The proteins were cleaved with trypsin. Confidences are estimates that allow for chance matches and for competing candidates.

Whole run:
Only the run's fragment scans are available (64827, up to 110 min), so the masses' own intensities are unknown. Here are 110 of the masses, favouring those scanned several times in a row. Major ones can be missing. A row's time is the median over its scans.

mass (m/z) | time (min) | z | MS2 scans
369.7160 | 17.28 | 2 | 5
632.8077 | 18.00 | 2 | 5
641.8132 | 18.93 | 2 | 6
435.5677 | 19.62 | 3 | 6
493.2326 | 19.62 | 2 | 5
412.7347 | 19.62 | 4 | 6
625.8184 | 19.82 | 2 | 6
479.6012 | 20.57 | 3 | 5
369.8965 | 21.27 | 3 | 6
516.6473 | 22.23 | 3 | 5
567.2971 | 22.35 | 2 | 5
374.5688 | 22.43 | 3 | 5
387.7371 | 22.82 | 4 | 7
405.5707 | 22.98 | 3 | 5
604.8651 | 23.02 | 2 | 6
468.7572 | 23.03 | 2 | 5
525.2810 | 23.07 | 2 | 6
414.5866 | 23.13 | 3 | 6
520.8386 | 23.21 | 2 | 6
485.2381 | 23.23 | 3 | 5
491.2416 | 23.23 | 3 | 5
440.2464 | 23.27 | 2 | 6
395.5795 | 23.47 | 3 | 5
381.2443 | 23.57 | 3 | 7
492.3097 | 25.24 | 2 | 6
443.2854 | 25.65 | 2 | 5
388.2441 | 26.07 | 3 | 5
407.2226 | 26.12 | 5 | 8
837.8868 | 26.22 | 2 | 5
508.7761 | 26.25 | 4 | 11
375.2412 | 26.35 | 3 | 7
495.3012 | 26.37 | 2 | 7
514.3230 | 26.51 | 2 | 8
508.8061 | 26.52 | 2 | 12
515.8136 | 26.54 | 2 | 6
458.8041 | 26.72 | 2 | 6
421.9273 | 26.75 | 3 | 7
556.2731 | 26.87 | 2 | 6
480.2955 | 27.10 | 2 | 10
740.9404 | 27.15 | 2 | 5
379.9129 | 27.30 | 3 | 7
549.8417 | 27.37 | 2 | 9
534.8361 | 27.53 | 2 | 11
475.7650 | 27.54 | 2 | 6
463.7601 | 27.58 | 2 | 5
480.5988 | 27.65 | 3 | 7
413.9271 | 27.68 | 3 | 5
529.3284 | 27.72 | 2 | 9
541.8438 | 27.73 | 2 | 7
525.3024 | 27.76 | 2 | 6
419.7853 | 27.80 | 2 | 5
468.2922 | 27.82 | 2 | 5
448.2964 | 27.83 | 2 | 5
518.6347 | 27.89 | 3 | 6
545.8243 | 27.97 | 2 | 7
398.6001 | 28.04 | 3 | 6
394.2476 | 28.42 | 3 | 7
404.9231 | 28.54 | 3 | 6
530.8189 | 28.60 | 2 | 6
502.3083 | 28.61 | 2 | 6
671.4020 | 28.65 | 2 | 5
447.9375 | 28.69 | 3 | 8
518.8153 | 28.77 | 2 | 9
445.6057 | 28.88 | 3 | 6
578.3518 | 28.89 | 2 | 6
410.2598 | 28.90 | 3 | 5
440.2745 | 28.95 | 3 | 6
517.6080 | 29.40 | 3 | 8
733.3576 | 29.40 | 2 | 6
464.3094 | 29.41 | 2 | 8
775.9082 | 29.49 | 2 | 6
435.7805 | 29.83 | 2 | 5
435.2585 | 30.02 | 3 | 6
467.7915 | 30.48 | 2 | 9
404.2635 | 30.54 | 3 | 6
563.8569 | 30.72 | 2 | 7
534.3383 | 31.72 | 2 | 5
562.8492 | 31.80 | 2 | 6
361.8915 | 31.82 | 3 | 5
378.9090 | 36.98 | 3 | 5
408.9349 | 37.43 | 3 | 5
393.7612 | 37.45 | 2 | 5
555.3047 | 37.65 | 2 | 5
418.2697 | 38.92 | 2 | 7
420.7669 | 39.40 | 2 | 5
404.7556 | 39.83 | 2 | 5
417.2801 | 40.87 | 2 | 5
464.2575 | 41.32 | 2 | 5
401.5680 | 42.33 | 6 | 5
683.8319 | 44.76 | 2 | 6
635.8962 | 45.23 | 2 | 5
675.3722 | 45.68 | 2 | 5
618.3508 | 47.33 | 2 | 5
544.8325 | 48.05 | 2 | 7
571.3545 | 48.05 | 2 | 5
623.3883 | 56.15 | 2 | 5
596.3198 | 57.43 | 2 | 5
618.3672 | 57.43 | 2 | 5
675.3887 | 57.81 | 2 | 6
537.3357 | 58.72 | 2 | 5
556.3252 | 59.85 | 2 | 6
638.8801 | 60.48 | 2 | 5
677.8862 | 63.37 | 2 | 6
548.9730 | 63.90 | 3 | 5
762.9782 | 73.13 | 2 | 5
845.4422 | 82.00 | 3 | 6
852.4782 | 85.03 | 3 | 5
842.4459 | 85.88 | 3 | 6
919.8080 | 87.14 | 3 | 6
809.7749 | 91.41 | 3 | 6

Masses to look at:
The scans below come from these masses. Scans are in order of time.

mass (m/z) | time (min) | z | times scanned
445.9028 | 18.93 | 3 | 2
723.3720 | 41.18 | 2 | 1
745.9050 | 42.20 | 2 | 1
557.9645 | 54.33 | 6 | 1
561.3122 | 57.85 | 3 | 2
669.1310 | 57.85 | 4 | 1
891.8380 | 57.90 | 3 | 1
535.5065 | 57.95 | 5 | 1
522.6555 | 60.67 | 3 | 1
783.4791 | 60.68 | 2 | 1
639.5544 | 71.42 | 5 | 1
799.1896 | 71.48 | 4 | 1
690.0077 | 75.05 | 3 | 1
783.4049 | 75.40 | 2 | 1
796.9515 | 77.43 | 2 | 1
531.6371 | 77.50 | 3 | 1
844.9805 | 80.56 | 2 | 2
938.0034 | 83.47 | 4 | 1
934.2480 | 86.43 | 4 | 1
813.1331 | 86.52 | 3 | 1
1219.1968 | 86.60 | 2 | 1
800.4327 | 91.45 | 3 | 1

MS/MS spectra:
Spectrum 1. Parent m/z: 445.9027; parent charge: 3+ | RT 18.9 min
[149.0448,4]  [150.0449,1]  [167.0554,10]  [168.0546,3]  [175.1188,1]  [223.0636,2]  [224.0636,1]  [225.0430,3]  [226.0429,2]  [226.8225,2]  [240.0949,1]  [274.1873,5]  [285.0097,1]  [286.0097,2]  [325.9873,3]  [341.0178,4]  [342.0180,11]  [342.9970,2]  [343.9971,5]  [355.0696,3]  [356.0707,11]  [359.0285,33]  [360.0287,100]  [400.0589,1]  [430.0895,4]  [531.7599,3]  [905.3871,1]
Ranked matches:
1. [TMTpro]-RQDENDVR, probable, 90%
Explained peaks:
175.1188 → y1
274.1873 → y2
531.7599 → b6^2

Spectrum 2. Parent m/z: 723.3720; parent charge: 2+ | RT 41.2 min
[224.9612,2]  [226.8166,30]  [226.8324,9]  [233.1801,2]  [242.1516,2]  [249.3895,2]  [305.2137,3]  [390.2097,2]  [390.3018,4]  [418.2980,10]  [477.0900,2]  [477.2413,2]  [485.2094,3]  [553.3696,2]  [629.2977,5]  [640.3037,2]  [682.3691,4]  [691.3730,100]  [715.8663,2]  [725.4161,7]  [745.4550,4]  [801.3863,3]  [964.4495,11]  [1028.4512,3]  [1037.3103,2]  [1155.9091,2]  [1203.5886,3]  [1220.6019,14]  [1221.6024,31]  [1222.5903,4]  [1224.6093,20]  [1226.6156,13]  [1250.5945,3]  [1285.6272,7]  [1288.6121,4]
Ranked matches:
1. [TMTpro]-IYGSPM[Oxidation]SSAGR, probable, 90%
Explained peaks:
305.2137 → cleaved tag
390.2097 → y4
390.3018 → a1
418.2980 → b1
477.2413 → y5
553.3696 → a2
691.3730 → precursor-CH4SO^2
725.4161 → b4
801.3863 → y9-CH4SO
964.4495 → y10-CH4SO
1028.4512 → y10

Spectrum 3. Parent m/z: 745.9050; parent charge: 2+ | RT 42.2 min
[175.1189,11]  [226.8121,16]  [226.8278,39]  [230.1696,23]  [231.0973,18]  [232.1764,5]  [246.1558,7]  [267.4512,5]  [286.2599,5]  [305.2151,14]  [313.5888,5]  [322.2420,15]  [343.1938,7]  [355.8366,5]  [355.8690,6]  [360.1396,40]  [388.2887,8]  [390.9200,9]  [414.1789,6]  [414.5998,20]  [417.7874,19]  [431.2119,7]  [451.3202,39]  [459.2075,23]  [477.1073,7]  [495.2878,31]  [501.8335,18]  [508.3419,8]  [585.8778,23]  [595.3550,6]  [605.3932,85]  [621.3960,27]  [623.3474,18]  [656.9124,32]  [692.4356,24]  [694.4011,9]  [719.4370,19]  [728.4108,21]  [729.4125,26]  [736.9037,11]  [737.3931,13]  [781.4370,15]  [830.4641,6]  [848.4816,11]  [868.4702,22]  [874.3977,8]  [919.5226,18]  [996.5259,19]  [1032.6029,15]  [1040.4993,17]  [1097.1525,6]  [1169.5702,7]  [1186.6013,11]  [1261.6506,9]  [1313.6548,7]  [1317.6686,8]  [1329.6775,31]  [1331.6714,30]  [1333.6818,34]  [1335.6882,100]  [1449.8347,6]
Ranked matches:
1. TEEVIAENPGK[TMTpro], secure, 99%
Explained peaks:
231.0973 → b2
305.2151 → cleaved tag
360.1396 → b3
431.2119 → a4
451.3202 → y1
459.2075 → b4
508.3419 → y2
605.3932 → y3
719.4370 → y4
736.9037 → precursor-H2O^2
737.3931 → precursor-NH3^2
830.4641 → y5-H2O
848.4816 → y5
919.5226 → y6
1032.6029 → y7
1040.4993 → b10

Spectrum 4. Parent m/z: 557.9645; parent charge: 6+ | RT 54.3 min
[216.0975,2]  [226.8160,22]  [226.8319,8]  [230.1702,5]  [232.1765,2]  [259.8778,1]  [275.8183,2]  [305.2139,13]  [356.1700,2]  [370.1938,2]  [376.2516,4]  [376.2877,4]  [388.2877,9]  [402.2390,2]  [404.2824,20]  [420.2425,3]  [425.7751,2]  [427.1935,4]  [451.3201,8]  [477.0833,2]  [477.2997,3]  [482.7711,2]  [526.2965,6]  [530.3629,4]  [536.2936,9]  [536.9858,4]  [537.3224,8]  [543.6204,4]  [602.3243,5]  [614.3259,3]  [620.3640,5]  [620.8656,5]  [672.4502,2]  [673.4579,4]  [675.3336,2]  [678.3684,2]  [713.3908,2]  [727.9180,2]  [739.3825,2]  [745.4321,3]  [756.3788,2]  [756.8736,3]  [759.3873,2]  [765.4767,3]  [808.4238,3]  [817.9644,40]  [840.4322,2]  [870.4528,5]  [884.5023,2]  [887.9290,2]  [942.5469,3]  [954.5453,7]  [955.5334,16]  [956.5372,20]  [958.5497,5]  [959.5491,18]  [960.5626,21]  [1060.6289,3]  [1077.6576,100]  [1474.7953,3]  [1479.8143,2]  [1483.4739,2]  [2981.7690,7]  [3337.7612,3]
Ranked matches:
1. [TMTpro]-ATSNEK[TMTpro]LSQAFHAHLEETHGQIER with an M+1 precursor, probable, 90%
Explained peaks:
305.2139 → cleaved tag
370.1938 → y6^2
376.2516 → b1
477.2997 → b2
602.3243 → y5
620.3640 → b6^2
620.8656 → b6^2 isotope
678.3684 → b4
739.3825 → y6
840.4322 → y7
884.5023 → b11-H2O^2
887.9290 → y15^2

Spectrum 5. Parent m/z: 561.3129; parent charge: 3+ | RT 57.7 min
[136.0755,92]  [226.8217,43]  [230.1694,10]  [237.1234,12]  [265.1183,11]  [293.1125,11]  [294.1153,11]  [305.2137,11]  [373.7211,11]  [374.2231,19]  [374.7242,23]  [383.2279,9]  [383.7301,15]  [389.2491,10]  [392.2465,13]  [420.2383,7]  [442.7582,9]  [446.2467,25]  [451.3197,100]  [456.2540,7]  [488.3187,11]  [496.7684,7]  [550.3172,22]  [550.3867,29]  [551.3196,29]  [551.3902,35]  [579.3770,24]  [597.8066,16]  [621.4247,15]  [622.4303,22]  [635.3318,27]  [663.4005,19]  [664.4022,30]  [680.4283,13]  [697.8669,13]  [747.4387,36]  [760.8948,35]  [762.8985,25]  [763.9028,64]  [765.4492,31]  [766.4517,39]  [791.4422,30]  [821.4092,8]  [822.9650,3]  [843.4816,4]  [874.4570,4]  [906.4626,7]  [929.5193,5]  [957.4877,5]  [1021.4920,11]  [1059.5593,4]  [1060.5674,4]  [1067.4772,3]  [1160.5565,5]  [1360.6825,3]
Ranked matches: unknown

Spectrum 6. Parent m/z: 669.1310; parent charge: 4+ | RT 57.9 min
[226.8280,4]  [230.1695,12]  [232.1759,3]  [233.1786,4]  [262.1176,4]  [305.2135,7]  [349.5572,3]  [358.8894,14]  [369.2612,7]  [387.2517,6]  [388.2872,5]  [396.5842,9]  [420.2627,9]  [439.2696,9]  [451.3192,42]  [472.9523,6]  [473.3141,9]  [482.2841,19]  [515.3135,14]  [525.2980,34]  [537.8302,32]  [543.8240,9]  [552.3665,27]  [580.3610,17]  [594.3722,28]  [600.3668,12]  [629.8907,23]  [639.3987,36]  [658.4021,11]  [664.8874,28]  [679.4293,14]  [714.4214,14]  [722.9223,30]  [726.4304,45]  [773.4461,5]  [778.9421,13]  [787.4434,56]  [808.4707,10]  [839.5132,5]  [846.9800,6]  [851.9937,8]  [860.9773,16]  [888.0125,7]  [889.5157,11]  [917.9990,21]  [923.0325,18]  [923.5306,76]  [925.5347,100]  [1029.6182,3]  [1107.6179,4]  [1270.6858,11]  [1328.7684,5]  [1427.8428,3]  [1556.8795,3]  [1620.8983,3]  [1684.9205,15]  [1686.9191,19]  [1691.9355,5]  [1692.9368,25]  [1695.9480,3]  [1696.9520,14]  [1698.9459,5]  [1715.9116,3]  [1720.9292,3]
Ranked matches:
1. [TMTpro]-K[TMTpro]AHEIAGEEFNLSSTK[TMTpro], secure, 99%
Explained peaks:
262.1176 → int(FN)
305.2135 → cleaved tag
358.8894 → b4^3
369.2612 → b1^2
396.5842 → b5^3
420.2627 → y5^2
439.2696 → b7^3
451.3192 → y1
473.3141 → b3^2
482.2841 → b8^3
525.2980 → b9^3
537.8302 → b4^2
552.3665 → y2
594.3722 → b5^2
629.8907 → b6^2
639.3987 → y3
658.4021 → b7^2
722.9223 → b8^2
726.4304 → y4
787.4434 → b9^2
839.5132 → y5
860.9773 → b10^2
917.9990 → b11^2
Another precursor seems to contribute: [TMTpro]-K[TMTpro]YEGLEVEK[TMTpro] (3+, m/z 669.74): y2 580.3610, y3 679.4293, y4 808.4707, b3 1029.6182, y7 1107.6179, y8 1270.6858, b6 1328.7684, b7 1427.8428, b8 1556.8795

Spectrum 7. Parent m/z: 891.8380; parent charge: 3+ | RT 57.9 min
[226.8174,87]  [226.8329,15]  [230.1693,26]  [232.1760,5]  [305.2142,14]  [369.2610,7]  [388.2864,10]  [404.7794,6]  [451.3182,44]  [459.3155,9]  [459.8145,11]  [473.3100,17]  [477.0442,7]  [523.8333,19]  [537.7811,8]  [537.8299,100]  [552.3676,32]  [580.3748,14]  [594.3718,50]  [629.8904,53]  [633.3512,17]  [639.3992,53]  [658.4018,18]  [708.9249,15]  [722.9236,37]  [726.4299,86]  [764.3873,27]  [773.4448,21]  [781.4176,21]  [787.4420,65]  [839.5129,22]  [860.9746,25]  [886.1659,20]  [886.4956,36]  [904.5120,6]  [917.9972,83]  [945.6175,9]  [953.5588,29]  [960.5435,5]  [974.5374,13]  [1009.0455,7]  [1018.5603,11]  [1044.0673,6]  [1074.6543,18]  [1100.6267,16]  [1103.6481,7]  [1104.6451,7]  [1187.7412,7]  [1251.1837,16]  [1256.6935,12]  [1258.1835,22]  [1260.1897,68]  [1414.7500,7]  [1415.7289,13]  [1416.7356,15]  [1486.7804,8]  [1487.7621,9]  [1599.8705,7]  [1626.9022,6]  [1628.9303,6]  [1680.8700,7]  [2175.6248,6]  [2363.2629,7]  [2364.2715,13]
Same neutral mass as scan 6, in a different charge state and at about the same time. The peaks in common include scan 6's b9^2, b10^2, b11^2, y1, y2, y3, y4 and y5.
Ranked matches:
1. [TMTpro]-K[TMTpro]AHEIAGEEFNLSSTK[TMTpro], secure, 99%
Explained peaks:
305.2142 → cleaved tag
369.2610 → b1^2
404.7794 → b2^2
451.3182 → y1
473.3100 → b3^2
537.8299 → b4^2
552.3676 → y2
594.3718 → b5^2
629.8904 → b6^2
639.3992 → y3
658.4018 → b7^2
722.9236 → b8^2
726.4299 → y4
787.4420 → b9^2
839.5129 → y5
860.9746 → b10^2
886.1659 → precursor-NH3^3
886.4956 → precursor-NH3^3 isotope
917.9972 → b11^2
945.6175 → b3
953.5588 → y6
974.5374 → b12^2
1009.0455 → b13-H2O^2
1074.6543 → b4
1100.6267 → y7
1187.7412 → b5
1415.7289 → y10
1416.7356 → y10 isotope
1486.7804 → y11

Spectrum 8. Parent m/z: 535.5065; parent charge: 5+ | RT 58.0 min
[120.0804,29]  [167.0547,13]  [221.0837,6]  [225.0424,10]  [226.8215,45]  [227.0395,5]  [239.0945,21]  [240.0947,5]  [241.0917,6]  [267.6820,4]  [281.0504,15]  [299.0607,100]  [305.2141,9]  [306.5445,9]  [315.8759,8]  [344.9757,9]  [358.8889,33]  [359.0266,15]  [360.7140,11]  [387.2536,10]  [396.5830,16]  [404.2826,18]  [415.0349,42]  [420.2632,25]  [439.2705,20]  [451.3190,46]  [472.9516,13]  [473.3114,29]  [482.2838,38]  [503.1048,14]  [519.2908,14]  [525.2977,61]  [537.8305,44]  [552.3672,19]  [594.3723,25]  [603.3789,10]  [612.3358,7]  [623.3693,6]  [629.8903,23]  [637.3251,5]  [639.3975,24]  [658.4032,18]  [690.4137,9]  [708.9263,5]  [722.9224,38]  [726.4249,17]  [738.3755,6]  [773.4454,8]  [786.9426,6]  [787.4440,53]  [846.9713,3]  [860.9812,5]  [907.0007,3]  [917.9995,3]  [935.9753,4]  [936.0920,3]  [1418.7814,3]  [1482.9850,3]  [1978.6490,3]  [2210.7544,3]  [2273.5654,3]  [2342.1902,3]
Same neutral mass as scan 6, in a different charge state and at about the same time. Recurring here: that scan's b9^3, b10^2, b11^2, y1, y2, y3, y4 and y5^2.
Ranked matches:
1. [TMTpro]-K[TMTpro]AHEIAGEEFNLSSTK[TMTpro], secure, 99%
Explained peaks:
120.0804 → imm(F)
267.6820 → y2-H2O^2
305.2141 → cleaved tag
315.8759 → b3^3
358.8889 → b4^3
396.5830 → b5^3
420.2632 → y5^2
439.2705 → b7^3
451.3190 → y1
473.3114 → b3^2
482.2838 → b8^3
525.2977 → b9^3
537.8305 → b4^2
552.3672 → y2
594.3723 → b5^2
612.3358 → b11^3
629.8903 → b6^2
639.3975 → y3
658.4032 → b7^2
722.9224 → b8^2
726.4249 → y4
787.4440 → b9^2
860.9812 → b10^2
917.9995 → b11^2

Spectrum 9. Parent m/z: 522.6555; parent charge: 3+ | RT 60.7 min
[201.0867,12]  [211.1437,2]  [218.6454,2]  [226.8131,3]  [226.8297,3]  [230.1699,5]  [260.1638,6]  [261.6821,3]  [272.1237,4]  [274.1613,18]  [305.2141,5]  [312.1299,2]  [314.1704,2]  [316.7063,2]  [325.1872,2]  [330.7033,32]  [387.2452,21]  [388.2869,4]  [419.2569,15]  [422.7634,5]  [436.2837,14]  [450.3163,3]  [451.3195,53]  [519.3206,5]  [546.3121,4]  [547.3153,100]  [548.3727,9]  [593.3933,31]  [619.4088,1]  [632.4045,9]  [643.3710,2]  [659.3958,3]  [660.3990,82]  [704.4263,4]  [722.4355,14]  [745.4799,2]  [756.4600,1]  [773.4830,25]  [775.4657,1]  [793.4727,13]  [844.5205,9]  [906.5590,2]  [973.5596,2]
Ranked matches:
1. [TMTpro]-NQLLAEAAK[TMTpro], secure, 99%
Explained peaks:
201.0867 → int(AE)
261.6821 → y2^2
272.1237 → int(AEA)
305.2141 → cleaved tag
314.1704 → int(LAE)
419.2569 → b1
451.3195 → y1
519.3206 → a2
547.3153 → b2
593.3933 → y3
632.4045 → a3
643.3710 → b3-NH3
660.3990 → b3
704.4263 → y4-H2O
722.4355 → y4
756.4600 → b4-NH3
773.4830 → b4
775.4657 → y5-H2O
793.4727 → y5
844.5205 → b5
906.5590 → y6
973.5596 → b6

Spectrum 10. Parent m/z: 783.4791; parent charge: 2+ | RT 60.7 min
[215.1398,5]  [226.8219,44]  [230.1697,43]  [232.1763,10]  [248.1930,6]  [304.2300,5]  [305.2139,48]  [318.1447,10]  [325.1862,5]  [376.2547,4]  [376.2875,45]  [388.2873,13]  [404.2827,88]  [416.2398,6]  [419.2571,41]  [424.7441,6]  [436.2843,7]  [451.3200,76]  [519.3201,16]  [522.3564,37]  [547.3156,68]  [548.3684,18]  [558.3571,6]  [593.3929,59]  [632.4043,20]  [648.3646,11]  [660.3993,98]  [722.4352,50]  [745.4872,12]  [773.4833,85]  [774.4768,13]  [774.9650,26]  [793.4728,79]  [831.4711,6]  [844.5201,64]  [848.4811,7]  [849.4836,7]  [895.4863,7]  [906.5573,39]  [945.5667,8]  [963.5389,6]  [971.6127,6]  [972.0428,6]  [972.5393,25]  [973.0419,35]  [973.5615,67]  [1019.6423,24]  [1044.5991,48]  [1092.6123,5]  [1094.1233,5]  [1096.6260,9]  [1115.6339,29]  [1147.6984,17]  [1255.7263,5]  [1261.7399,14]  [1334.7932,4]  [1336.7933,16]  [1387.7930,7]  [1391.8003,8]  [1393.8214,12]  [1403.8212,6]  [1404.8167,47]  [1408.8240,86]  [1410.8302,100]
Same neutral mass as scan 9, in a different charge state and at about the same time. Recurring here: that scan's b4, b5, b6, y1, y3, y4, y5 and y6.
Ranked matches:
1. [TMTpro]-NQLLAEAAK[TMTpro], secure, 99%
Explained peaks:
305.2139 → cleaved tag
419.2571 → b1
451.3200 → y1
519.3201 → a2
522.3564 → y2
547.3156 → b2
593.3929 → y3
632.4043 → a3
660.3993 → b3
722.4352 → y4
745.4872 → a4
773.4833 → b4
774.4768 → precursor-H2O^2
774.9650 → precursor-NH3^2
793.4728 → y5
844.5201 → b5
906.5573 → y6
945.5667 → a6
973.5615 → b6
1019.6423 → y7
1044.5991 → b7
1115.6339 → b8
1147.6984 → y8

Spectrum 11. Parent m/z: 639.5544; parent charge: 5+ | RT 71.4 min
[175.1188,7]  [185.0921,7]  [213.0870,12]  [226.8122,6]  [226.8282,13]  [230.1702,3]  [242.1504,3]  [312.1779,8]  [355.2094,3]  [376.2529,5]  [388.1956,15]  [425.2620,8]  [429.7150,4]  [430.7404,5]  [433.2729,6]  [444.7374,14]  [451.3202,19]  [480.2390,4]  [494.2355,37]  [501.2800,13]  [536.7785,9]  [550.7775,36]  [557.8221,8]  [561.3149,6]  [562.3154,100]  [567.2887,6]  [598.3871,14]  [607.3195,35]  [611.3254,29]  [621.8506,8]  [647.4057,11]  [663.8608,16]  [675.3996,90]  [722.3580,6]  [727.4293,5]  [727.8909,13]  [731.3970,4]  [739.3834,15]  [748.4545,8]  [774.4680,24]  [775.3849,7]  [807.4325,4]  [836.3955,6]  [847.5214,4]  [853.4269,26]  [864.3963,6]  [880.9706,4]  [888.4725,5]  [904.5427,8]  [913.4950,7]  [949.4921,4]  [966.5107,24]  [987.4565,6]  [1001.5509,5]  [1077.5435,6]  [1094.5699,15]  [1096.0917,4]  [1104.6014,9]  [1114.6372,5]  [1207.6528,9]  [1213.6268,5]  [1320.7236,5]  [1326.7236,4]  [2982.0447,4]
Ranked matches:
1. [TMTpro]-AGEIVPDPTRPGHEILLQLNQGEIHR, secure, 99%
Explained peaks:
175.1188 → y1
185.0921 → int(PD-CO)
213.0870 → int(PD)
242.1504 → int(LQ)
312.1779 → y2
355.2094 → int(PTR)
376.2529 → b1
425.2620 → y3
433.2729 → b2
562.3154 → b3
567.2887 → int(PDPTR)
611.3254 → y5
647.4057 → a4
675.3996 → b4
722.3580 → y6-NH3
739.3834 → y6
774.4680 → b5
807.4325 → y21^3
836.3955 → y7-NH3
853.4269 → y7
880.9706 → b14^2
949.4921 → y8-NH3
966.5107 → y8
1077.5435 → y9-NH3
1094.5699 → y9
1096.0917 → y19-NH3^2
1104.6014 → y19^2
1207.6528 → y10
Another precursor seems to contribute: [TMTpro]-VISGSVGVGEEFK[TMTpro] (3+, m/z 639.37): y1 451.3202, y2 598.3871, y3 727.4293, b5 748.4545, b6 847.5214, b7 904.5427, y5 913.4950

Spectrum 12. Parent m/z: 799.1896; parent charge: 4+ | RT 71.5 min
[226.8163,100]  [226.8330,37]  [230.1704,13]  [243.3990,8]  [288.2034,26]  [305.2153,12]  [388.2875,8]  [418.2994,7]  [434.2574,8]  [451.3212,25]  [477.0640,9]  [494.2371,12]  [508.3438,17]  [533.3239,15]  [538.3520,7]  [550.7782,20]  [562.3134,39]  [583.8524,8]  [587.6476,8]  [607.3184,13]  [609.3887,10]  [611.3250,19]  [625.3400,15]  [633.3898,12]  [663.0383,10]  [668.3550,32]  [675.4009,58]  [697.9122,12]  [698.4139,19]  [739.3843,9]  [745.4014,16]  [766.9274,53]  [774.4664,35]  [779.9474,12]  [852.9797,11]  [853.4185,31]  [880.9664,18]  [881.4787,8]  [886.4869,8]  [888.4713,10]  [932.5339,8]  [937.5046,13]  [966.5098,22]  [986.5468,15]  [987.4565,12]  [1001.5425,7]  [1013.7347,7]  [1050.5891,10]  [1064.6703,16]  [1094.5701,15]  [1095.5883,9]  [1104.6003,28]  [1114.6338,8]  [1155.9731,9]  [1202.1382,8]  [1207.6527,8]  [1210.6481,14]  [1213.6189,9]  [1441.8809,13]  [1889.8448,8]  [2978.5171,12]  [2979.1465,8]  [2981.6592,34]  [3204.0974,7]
The same neutral mass as scan 11, at another charge and at about the same time. The peaks in common include scan 11's b14^2, y5, y6, y7, y8, y9, y10 and y19^2.
Ranked matches:
1. [TMTpro]-AGEIVPDPTRPGHEILLQLNQGEIHR, probable, 90%
Explained peaks:
305.2153 → cleaved tag
562.3134 → b3
587.6476 → b14^3
611.3250 → y5
625.3400 → b15^3
663.0383 → b16^3
675.4009 → b4
739.3843 → y6
774.4664 → b5
853.4185 → y7
880.9664 → b14^2
937.5046 → b15^2
966.5098 → y8
986.5468 → b7
1050.5891 → b17^2
1094.5701 → y9
1095.5883 → y19-H2O^2
1104.6003 → y19^2
1202.1382 → y21-NH3^2
1207.6527 → y10
1210.6481 → y21^2

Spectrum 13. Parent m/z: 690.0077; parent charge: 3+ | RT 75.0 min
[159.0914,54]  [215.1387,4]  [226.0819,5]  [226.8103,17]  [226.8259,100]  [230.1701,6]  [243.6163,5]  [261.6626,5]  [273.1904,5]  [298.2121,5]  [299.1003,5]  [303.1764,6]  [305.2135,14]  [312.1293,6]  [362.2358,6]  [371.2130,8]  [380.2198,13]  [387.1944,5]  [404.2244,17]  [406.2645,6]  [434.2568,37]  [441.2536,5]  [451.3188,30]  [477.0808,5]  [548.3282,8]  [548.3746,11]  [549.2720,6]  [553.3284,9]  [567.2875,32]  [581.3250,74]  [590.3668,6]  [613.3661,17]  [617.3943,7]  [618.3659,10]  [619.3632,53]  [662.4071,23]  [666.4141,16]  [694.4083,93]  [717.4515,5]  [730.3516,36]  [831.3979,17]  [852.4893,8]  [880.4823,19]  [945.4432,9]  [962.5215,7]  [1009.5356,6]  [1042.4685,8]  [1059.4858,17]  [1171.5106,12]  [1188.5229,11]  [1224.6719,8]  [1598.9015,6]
Ranked matches:
1. [TMTpro]-EFLWENNTYYTQR, secure, 99%
Explained peaks:
159.0914 → imm(W)
303.1764 → y2
305.2135 → cleaved tag
387.1944 → y3-NH3
404.2244 → y3
406.2645 → a1
434.2568 → b1
549.2720 → y4-H2O
553.3284 → a2
567.2875 → y4
581.3250 → b2
666.4141 → a3
694.4083 → b3
730.3516 → y5
831.3979 → y6
852.4893 → a4
880.4823 → b4
945.4432 → y7
1009.5356 → b5
1059.4858 → y8
1188.5229 → y9

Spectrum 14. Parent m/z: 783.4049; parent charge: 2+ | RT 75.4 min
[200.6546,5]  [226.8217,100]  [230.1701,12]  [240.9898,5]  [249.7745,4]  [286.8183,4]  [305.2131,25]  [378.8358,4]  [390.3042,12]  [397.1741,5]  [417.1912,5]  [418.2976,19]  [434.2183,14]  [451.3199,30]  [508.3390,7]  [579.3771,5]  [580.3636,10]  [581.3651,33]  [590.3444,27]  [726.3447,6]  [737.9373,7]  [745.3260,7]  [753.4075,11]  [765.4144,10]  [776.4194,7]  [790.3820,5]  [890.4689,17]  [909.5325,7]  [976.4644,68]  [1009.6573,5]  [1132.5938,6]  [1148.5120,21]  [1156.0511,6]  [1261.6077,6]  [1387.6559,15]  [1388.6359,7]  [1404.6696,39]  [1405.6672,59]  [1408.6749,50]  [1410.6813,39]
Ranked matches:
1. [TMTpro]-IGDWNLEQMR, secure, 99%
Explained peaks:
305.2131 → cleaved tag
390.3042 → a1
417.1912 → y3-NH3
418.2976 → b1
434.2183 → y3
590.3444 → b3
776.4194 → b4
790.3820 → y6
890.4689 → b5
976.4644 → y7
1132.5938 → b7
1148.5120 → y9

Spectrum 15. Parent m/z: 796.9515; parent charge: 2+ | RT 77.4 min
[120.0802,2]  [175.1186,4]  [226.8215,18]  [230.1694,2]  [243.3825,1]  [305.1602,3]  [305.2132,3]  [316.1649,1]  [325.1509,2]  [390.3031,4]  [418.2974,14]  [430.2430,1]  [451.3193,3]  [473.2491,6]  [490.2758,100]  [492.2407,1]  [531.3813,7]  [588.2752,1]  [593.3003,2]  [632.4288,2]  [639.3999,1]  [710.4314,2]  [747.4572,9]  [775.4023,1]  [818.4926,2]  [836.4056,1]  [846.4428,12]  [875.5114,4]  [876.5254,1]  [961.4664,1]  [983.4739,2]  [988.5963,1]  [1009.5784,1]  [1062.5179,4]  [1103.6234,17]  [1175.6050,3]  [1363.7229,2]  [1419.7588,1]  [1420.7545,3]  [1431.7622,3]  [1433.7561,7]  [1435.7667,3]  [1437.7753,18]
Ranked matches:
1. [TMTpro]-LITDAGIDPAFR, secure, 99%
Explained peaks:
120.0802 → imm(F)
175.1186 → y1
305.1602 → y2-NH3
305.2132 → cleaved tag
316.1649 → int(PAF)
390.3031 → a1
418.2974 → b1
473.2491 → y4-NH3
490.2758 → y4
531.3813 → b2
588.2752 → y5-NH3
632.4288 → b3
747.4572 → b4
775.4023 → y7
818.4926 → b5
846.4428 → y8
875.5114 → b6
961.4664 → y9
988.5963 → b7
1062.5179 → y10
1103.6234 → b8
1175.6050 → y11

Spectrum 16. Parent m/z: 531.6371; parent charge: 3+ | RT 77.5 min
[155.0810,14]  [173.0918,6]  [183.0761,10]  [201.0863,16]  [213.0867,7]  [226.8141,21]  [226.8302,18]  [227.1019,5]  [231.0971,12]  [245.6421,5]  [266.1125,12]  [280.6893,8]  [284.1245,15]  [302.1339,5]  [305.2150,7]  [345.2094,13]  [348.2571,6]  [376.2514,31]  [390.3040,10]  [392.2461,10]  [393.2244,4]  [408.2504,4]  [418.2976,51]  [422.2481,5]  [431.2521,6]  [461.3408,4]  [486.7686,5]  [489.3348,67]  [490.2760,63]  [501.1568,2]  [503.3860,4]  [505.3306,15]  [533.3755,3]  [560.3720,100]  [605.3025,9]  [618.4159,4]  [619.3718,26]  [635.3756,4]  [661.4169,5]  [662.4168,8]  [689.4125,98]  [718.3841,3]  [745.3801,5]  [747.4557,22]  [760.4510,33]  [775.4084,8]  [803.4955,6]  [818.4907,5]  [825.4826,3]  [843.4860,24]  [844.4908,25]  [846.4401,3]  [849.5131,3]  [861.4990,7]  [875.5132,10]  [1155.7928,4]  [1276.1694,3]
The same neutral mass as scan 15, in a different charge state and at about the same time. The peaks in common include that scan's b1, b4, b5, b6, y4, y7 and y8.
Ranked matches:
1. [TMTpro]-LITDAGIDPAFR, secure, 99%
Explained peaks:
245.6421 → y4^2
284.1245 → int(DPA)
305.2150 → cleaved tag
390.3040 → a1
393.2244 → y3
418.2976 → b1
490.2760 → y4
503.3860 → a2
605.3025 → y5
718.3841 → y6
747.4557 → b4
775.4084 → y7
818.4907 → b5
846.4401 → y8
875.5132 → b6

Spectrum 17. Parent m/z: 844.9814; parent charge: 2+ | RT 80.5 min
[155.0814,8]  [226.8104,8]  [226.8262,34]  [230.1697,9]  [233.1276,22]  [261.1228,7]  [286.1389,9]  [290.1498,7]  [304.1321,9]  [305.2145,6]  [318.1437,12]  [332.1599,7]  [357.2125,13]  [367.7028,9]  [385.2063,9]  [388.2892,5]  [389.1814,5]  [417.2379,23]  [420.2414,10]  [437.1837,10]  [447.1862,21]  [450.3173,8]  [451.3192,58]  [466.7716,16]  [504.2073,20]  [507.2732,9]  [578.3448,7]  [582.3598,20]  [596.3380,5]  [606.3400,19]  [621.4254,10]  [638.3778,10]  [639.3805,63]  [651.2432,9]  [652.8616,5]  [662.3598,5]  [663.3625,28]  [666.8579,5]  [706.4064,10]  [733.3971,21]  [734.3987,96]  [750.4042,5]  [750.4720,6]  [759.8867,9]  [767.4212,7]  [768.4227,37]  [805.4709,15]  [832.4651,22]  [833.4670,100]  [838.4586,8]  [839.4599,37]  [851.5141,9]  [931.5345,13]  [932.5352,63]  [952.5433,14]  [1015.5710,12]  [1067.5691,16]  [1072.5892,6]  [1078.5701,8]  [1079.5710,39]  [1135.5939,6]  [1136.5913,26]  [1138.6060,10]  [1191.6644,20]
Ranked matches:
1. LDGVIPGWTEGLK[TMTpro], probable, 85%
2. none of these, outside chance, 15%
Explained peaks:
286.1389 → b3
305.2145 → cleaved tag
357.2125 → a4
385.2063 → b4
451.3192 → y1
596.3380 → y8^2
621.4254 → y3
750.4720 → y4
851.5141 → y5
1191.6644 → y8

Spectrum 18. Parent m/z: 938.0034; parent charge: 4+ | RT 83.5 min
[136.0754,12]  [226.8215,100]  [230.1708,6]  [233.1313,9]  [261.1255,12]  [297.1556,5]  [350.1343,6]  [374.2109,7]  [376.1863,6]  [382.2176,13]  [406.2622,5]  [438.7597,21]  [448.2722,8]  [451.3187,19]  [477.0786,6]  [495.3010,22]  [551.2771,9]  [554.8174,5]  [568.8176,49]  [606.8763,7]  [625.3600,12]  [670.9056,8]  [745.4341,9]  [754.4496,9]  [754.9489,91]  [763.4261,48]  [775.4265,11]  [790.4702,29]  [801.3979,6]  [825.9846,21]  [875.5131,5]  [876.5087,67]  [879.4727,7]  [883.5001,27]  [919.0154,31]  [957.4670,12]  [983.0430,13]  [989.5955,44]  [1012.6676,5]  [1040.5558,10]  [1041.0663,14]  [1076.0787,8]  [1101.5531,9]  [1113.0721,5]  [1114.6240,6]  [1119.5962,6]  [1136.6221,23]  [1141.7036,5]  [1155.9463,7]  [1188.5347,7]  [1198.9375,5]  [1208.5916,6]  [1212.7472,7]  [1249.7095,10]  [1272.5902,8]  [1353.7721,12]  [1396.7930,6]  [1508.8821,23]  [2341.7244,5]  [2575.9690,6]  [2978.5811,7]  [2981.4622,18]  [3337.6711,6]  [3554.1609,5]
Ranked matches:
1. [TMTpro]-TQTGALIM[Oxidation]IFDSADGAADAAPAQAEEK[TMTpro]K[TMTpro], secure, 99%
Explained peaks:
233.1313 → int(IM[Oxidation]-CO)
261.1255 → int(IM[Oxidation])
297.1556 → int(PAQ)
350.1343 → int(FDS)
374.2109 → int(LIM[Oxidation])
376.1863 → int(IFD)
406.2622 → b1
451.3187 → y1
606.8763 → y5^2
670.9056 → y6^2
754.9489 → y8^2
763.4261 → b5
790.4702 → y9^2
825.9846 → y10^2
876.5087 → b6
883.5001 → y11^2
919.0154 → y12^2
983.0430 → y14^2
989.5955 → b7
1012.6676 → y3
1040.5558 → y15^2
1041.0663 → y15^2 isotope
1076.0787 → y16^2
1119.5962 → y17^2
1136.6221 → b8
1141.7036 → y4
1212.7472 → y5
1249.7095 → b9
1396.7930 → b10
1508.8821 → y8
Another precursor seems to contribute: [TMTpro]-QENVYYYITTLNENYHMPAM[Oxidation]PEGAEEGIR (4+, m/z 938.94): b4 775.4265, y9 957.4670, b6 1101.5531, y12 1272.5902

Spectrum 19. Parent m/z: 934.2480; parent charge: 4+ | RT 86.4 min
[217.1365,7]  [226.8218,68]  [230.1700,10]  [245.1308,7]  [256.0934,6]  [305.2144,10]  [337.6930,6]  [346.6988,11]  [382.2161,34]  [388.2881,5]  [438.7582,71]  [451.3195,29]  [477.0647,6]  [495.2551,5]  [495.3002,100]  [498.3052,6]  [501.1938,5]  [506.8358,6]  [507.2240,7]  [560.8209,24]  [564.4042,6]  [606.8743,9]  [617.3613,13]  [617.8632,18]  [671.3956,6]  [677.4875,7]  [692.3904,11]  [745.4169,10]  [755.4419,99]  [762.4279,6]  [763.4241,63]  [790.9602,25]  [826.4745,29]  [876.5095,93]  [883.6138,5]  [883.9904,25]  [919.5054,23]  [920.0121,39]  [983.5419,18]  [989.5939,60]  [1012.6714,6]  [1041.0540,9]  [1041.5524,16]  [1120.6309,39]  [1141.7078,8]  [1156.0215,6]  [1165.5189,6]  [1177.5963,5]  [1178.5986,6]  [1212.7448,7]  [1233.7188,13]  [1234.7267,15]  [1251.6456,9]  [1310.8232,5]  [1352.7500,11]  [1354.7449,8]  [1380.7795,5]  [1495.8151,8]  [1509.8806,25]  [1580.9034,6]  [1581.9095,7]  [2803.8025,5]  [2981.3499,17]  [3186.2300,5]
Relative to scan 18, the neutral mass is about 15.02 Da lighter. The peaks in common include scan 18's b5, b6, b7, y1, y3, y4, y5 and y5^2.
Ranked matches:
1. [TMTpro]-TQTGALIMIFDSADGAADAAPAQ[Deamidated]AEEK[TMTpro]K[TMTpro], secure, 98%
Explained peaks:
217.1365 → int(IM-CO)
245.1308 → int(IM)
305.2144 → cleaved tag
451.3195 → y1
506.8358 → y3^2
507.2240 → int(MIFD)
606.8743 → y5^2
617.3613 → b3-H2O
671.3956 → y6^2
692.3904 → b4
745.4169 → b5-H2O
755.4419 → y8^2
762.4279 → int(AEEK[TMTpro])
763.4241 → b5
790.9602 → y9^2
826.4745 → y10^2
876.5095 → b6
883.6138 → y2
883.9904 → y11^2
919.5054 → y12^2
920.0121 → y12^2 isotope
983.5419 → y14^2
989.5939 → b7
1012.6714 → y3
1041.0540 → y15^2
1041.5524 → y15^2 isotope
1120.6309 → b8
1141.7078 → y4
1177.5963 → y18^2
1212.7448 → y5
1233.7188 → b9
1234.7267 → b9 isotope
1380.7795 → b10
1495.8151 → b11
1509.8806 → y8
1580.9034 → y9
1581.9095 → y9 isotope

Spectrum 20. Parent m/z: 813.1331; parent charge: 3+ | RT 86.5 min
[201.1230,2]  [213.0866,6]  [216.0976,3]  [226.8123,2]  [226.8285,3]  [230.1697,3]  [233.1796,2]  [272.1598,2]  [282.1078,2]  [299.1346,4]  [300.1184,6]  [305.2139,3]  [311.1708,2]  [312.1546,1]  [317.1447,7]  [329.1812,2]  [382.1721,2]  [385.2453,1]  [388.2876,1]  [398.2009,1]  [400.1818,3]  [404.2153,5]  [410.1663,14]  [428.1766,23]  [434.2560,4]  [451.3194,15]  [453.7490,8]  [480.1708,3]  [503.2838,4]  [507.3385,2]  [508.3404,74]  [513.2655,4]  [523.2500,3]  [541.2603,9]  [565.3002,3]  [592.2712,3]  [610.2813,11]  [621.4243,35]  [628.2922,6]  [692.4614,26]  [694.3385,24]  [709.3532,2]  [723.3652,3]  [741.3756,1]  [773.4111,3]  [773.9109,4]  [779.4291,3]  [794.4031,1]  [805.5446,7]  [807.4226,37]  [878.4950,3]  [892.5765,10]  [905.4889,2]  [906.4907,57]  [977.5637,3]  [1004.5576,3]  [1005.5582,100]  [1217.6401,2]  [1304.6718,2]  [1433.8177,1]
Ranked matches:
1. [TMTpro]-EMEIVVPDSQLSLAIGK[TMTpro], secure, 99%
Explained peaks:
201.1230 → int(LS)
213.0866 → int(PD)
216.0976 → int(SQ)
272.1598 → int(SLA)
282.1078 → int(PDS-H2O)
300.1184 → int(PDS)
305.2139 → cleaved tag
311.1708 → int(SQL-H2O)
312.1546 → int(VPD)
329.1812 → int(SQL)
385.2453 → int(LSLA)
428.1766 → int(PDSQ)
434.2560 → b1
451.3194 → y1
508.3404 → y2
541.2603 → int(PDSQL)
565.3002 → b2
621.4243 → y3
628.2922 → int(PDSQLS)
692.4614 → y4
694.3385 → b3
779.4291 → a4
805.5446 → y5
807.4226 → b4
878.4950 → a5
892.5765 → y6
906.4907 → b5
977.5637 → a6
1005.5582 → b6
1217.6401 → b8
1304.6718 → b9

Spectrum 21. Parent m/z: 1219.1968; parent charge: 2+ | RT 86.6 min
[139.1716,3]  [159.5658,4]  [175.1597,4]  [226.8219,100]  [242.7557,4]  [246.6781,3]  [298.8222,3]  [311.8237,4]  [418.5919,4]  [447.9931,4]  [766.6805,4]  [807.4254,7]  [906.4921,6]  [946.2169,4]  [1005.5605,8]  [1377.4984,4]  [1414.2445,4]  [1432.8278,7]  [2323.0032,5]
The same neutral mass as scan 20, in a different charge state and at about the same time. Shared peaks include scan 20's b4, b5 and b6.
Ranked matches:
1. [TMTpro]-EMEIVVPDSQLSLAIGK[TMTpro], uncertain, 60%
2. none of these, uncertain, 40%
Explained peaks:
807.4254 → b4
906.4921 → b5
1005.5605 → b6
1432.8278 → y11

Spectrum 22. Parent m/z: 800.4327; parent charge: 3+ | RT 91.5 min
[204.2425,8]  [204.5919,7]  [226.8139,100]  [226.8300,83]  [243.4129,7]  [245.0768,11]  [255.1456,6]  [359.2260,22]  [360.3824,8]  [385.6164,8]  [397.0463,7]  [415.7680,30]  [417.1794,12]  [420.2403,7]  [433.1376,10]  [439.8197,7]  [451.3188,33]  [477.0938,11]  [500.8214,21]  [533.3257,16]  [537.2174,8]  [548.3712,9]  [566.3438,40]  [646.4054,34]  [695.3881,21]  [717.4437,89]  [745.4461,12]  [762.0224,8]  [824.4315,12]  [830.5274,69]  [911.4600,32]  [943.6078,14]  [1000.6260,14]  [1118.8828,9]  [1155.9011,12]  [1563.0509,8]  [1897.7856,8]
Ranked matches:
1. [TMTpro]-DIIAILGMDELSEEDK[TMTpro], secure, 99%
Explained peaks:
245.0768 → int(DE)
417.1794 → int(LGMD)
420.2403 → b1
433.1376 → int(GMDE)
451.3188 → y1
533.3257 → b2
566.3438 → y2
646.4054 → b3
695.3881 → y3
717.4437 → b4
824.4315 → y4
830.5274 → b5
911.4600 → y5
943.6078 → b6
1000.6260 → b7

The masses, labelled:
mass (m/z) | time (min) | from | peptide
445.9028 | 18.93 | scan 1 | [TMTpro]-RQDENDVR
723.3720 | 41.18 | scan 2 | [TMTpro]-IYGSPM[Oxidation]SSAGR
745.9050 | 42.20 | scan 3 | TEEVIAENPGK[TMTpro]
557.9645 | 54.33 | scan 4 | [TMTpro]-ATSNEK[TMTpro]LSQAFHAHLEETHGQIER with an M+1 precursor
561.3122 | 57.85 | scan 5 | unassigned
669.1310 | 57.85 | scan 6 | [TMTpro]-K[TMTpro]AHEIAGEEFNLSSTK[TMTpro]
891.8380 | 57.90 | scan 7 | [TMTpro]-K[TMTpro]AHEIAGEEFNLSSTK[TMTpro]
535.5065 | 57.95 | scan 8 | [TMTpro]-K[TMTpro]AHEIAGEEFNLSSTK[TMTpro]
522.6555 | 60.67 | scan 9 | [TMTpro]-NQLLAEAAK[TMTpro]
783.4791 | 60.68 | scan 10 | [TMTpro]-NQLLAEAAK[TMTpro]
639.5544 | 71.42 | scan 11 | [TMTpro]-AGEIVPDPTRPGHEILLQLNQGEIHR
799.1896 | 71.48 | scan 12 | [TMTpro]-AGEIVPDPTRPGHEILLQLNQGEIHR
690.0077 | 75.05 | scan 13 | [TMTpro]-EFLWENNTYYTQR
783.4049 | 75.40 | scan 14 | [TMTpro]-IGDWNLEQMR
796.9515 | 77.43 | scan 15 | [TMTpro]-LITDAGIDPAFR
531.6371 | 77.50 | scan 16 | [TMTpro]-LITDAGIDPAFR
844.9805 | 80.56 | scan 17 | LDGVIPGWTEGLK[TMTpro]
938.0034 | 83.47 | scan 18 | [TMTpro]-TQTGALIM[Oxidation]IFDSADGAADAAPAQAEEK[TMTpro]K[TMTpro]
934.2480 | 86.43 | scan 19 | [TMTpro]-TQTGALIMIFDSADGAADAAPAQ[Deamidated]AEEK[TMTpro]K[TMTpro]
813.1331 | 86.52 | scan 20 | [TMTpro]-EMEIVVPDSQLSLAIGK[TMTpro]
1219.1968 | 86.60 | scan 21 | [TMTpro]-EMEIVVPDSQLSLAIGK[TMTpro] (uncertain)
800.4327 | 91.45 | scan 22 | [TMTpro]-DIIAILGMDELSEEDK[TMTpro]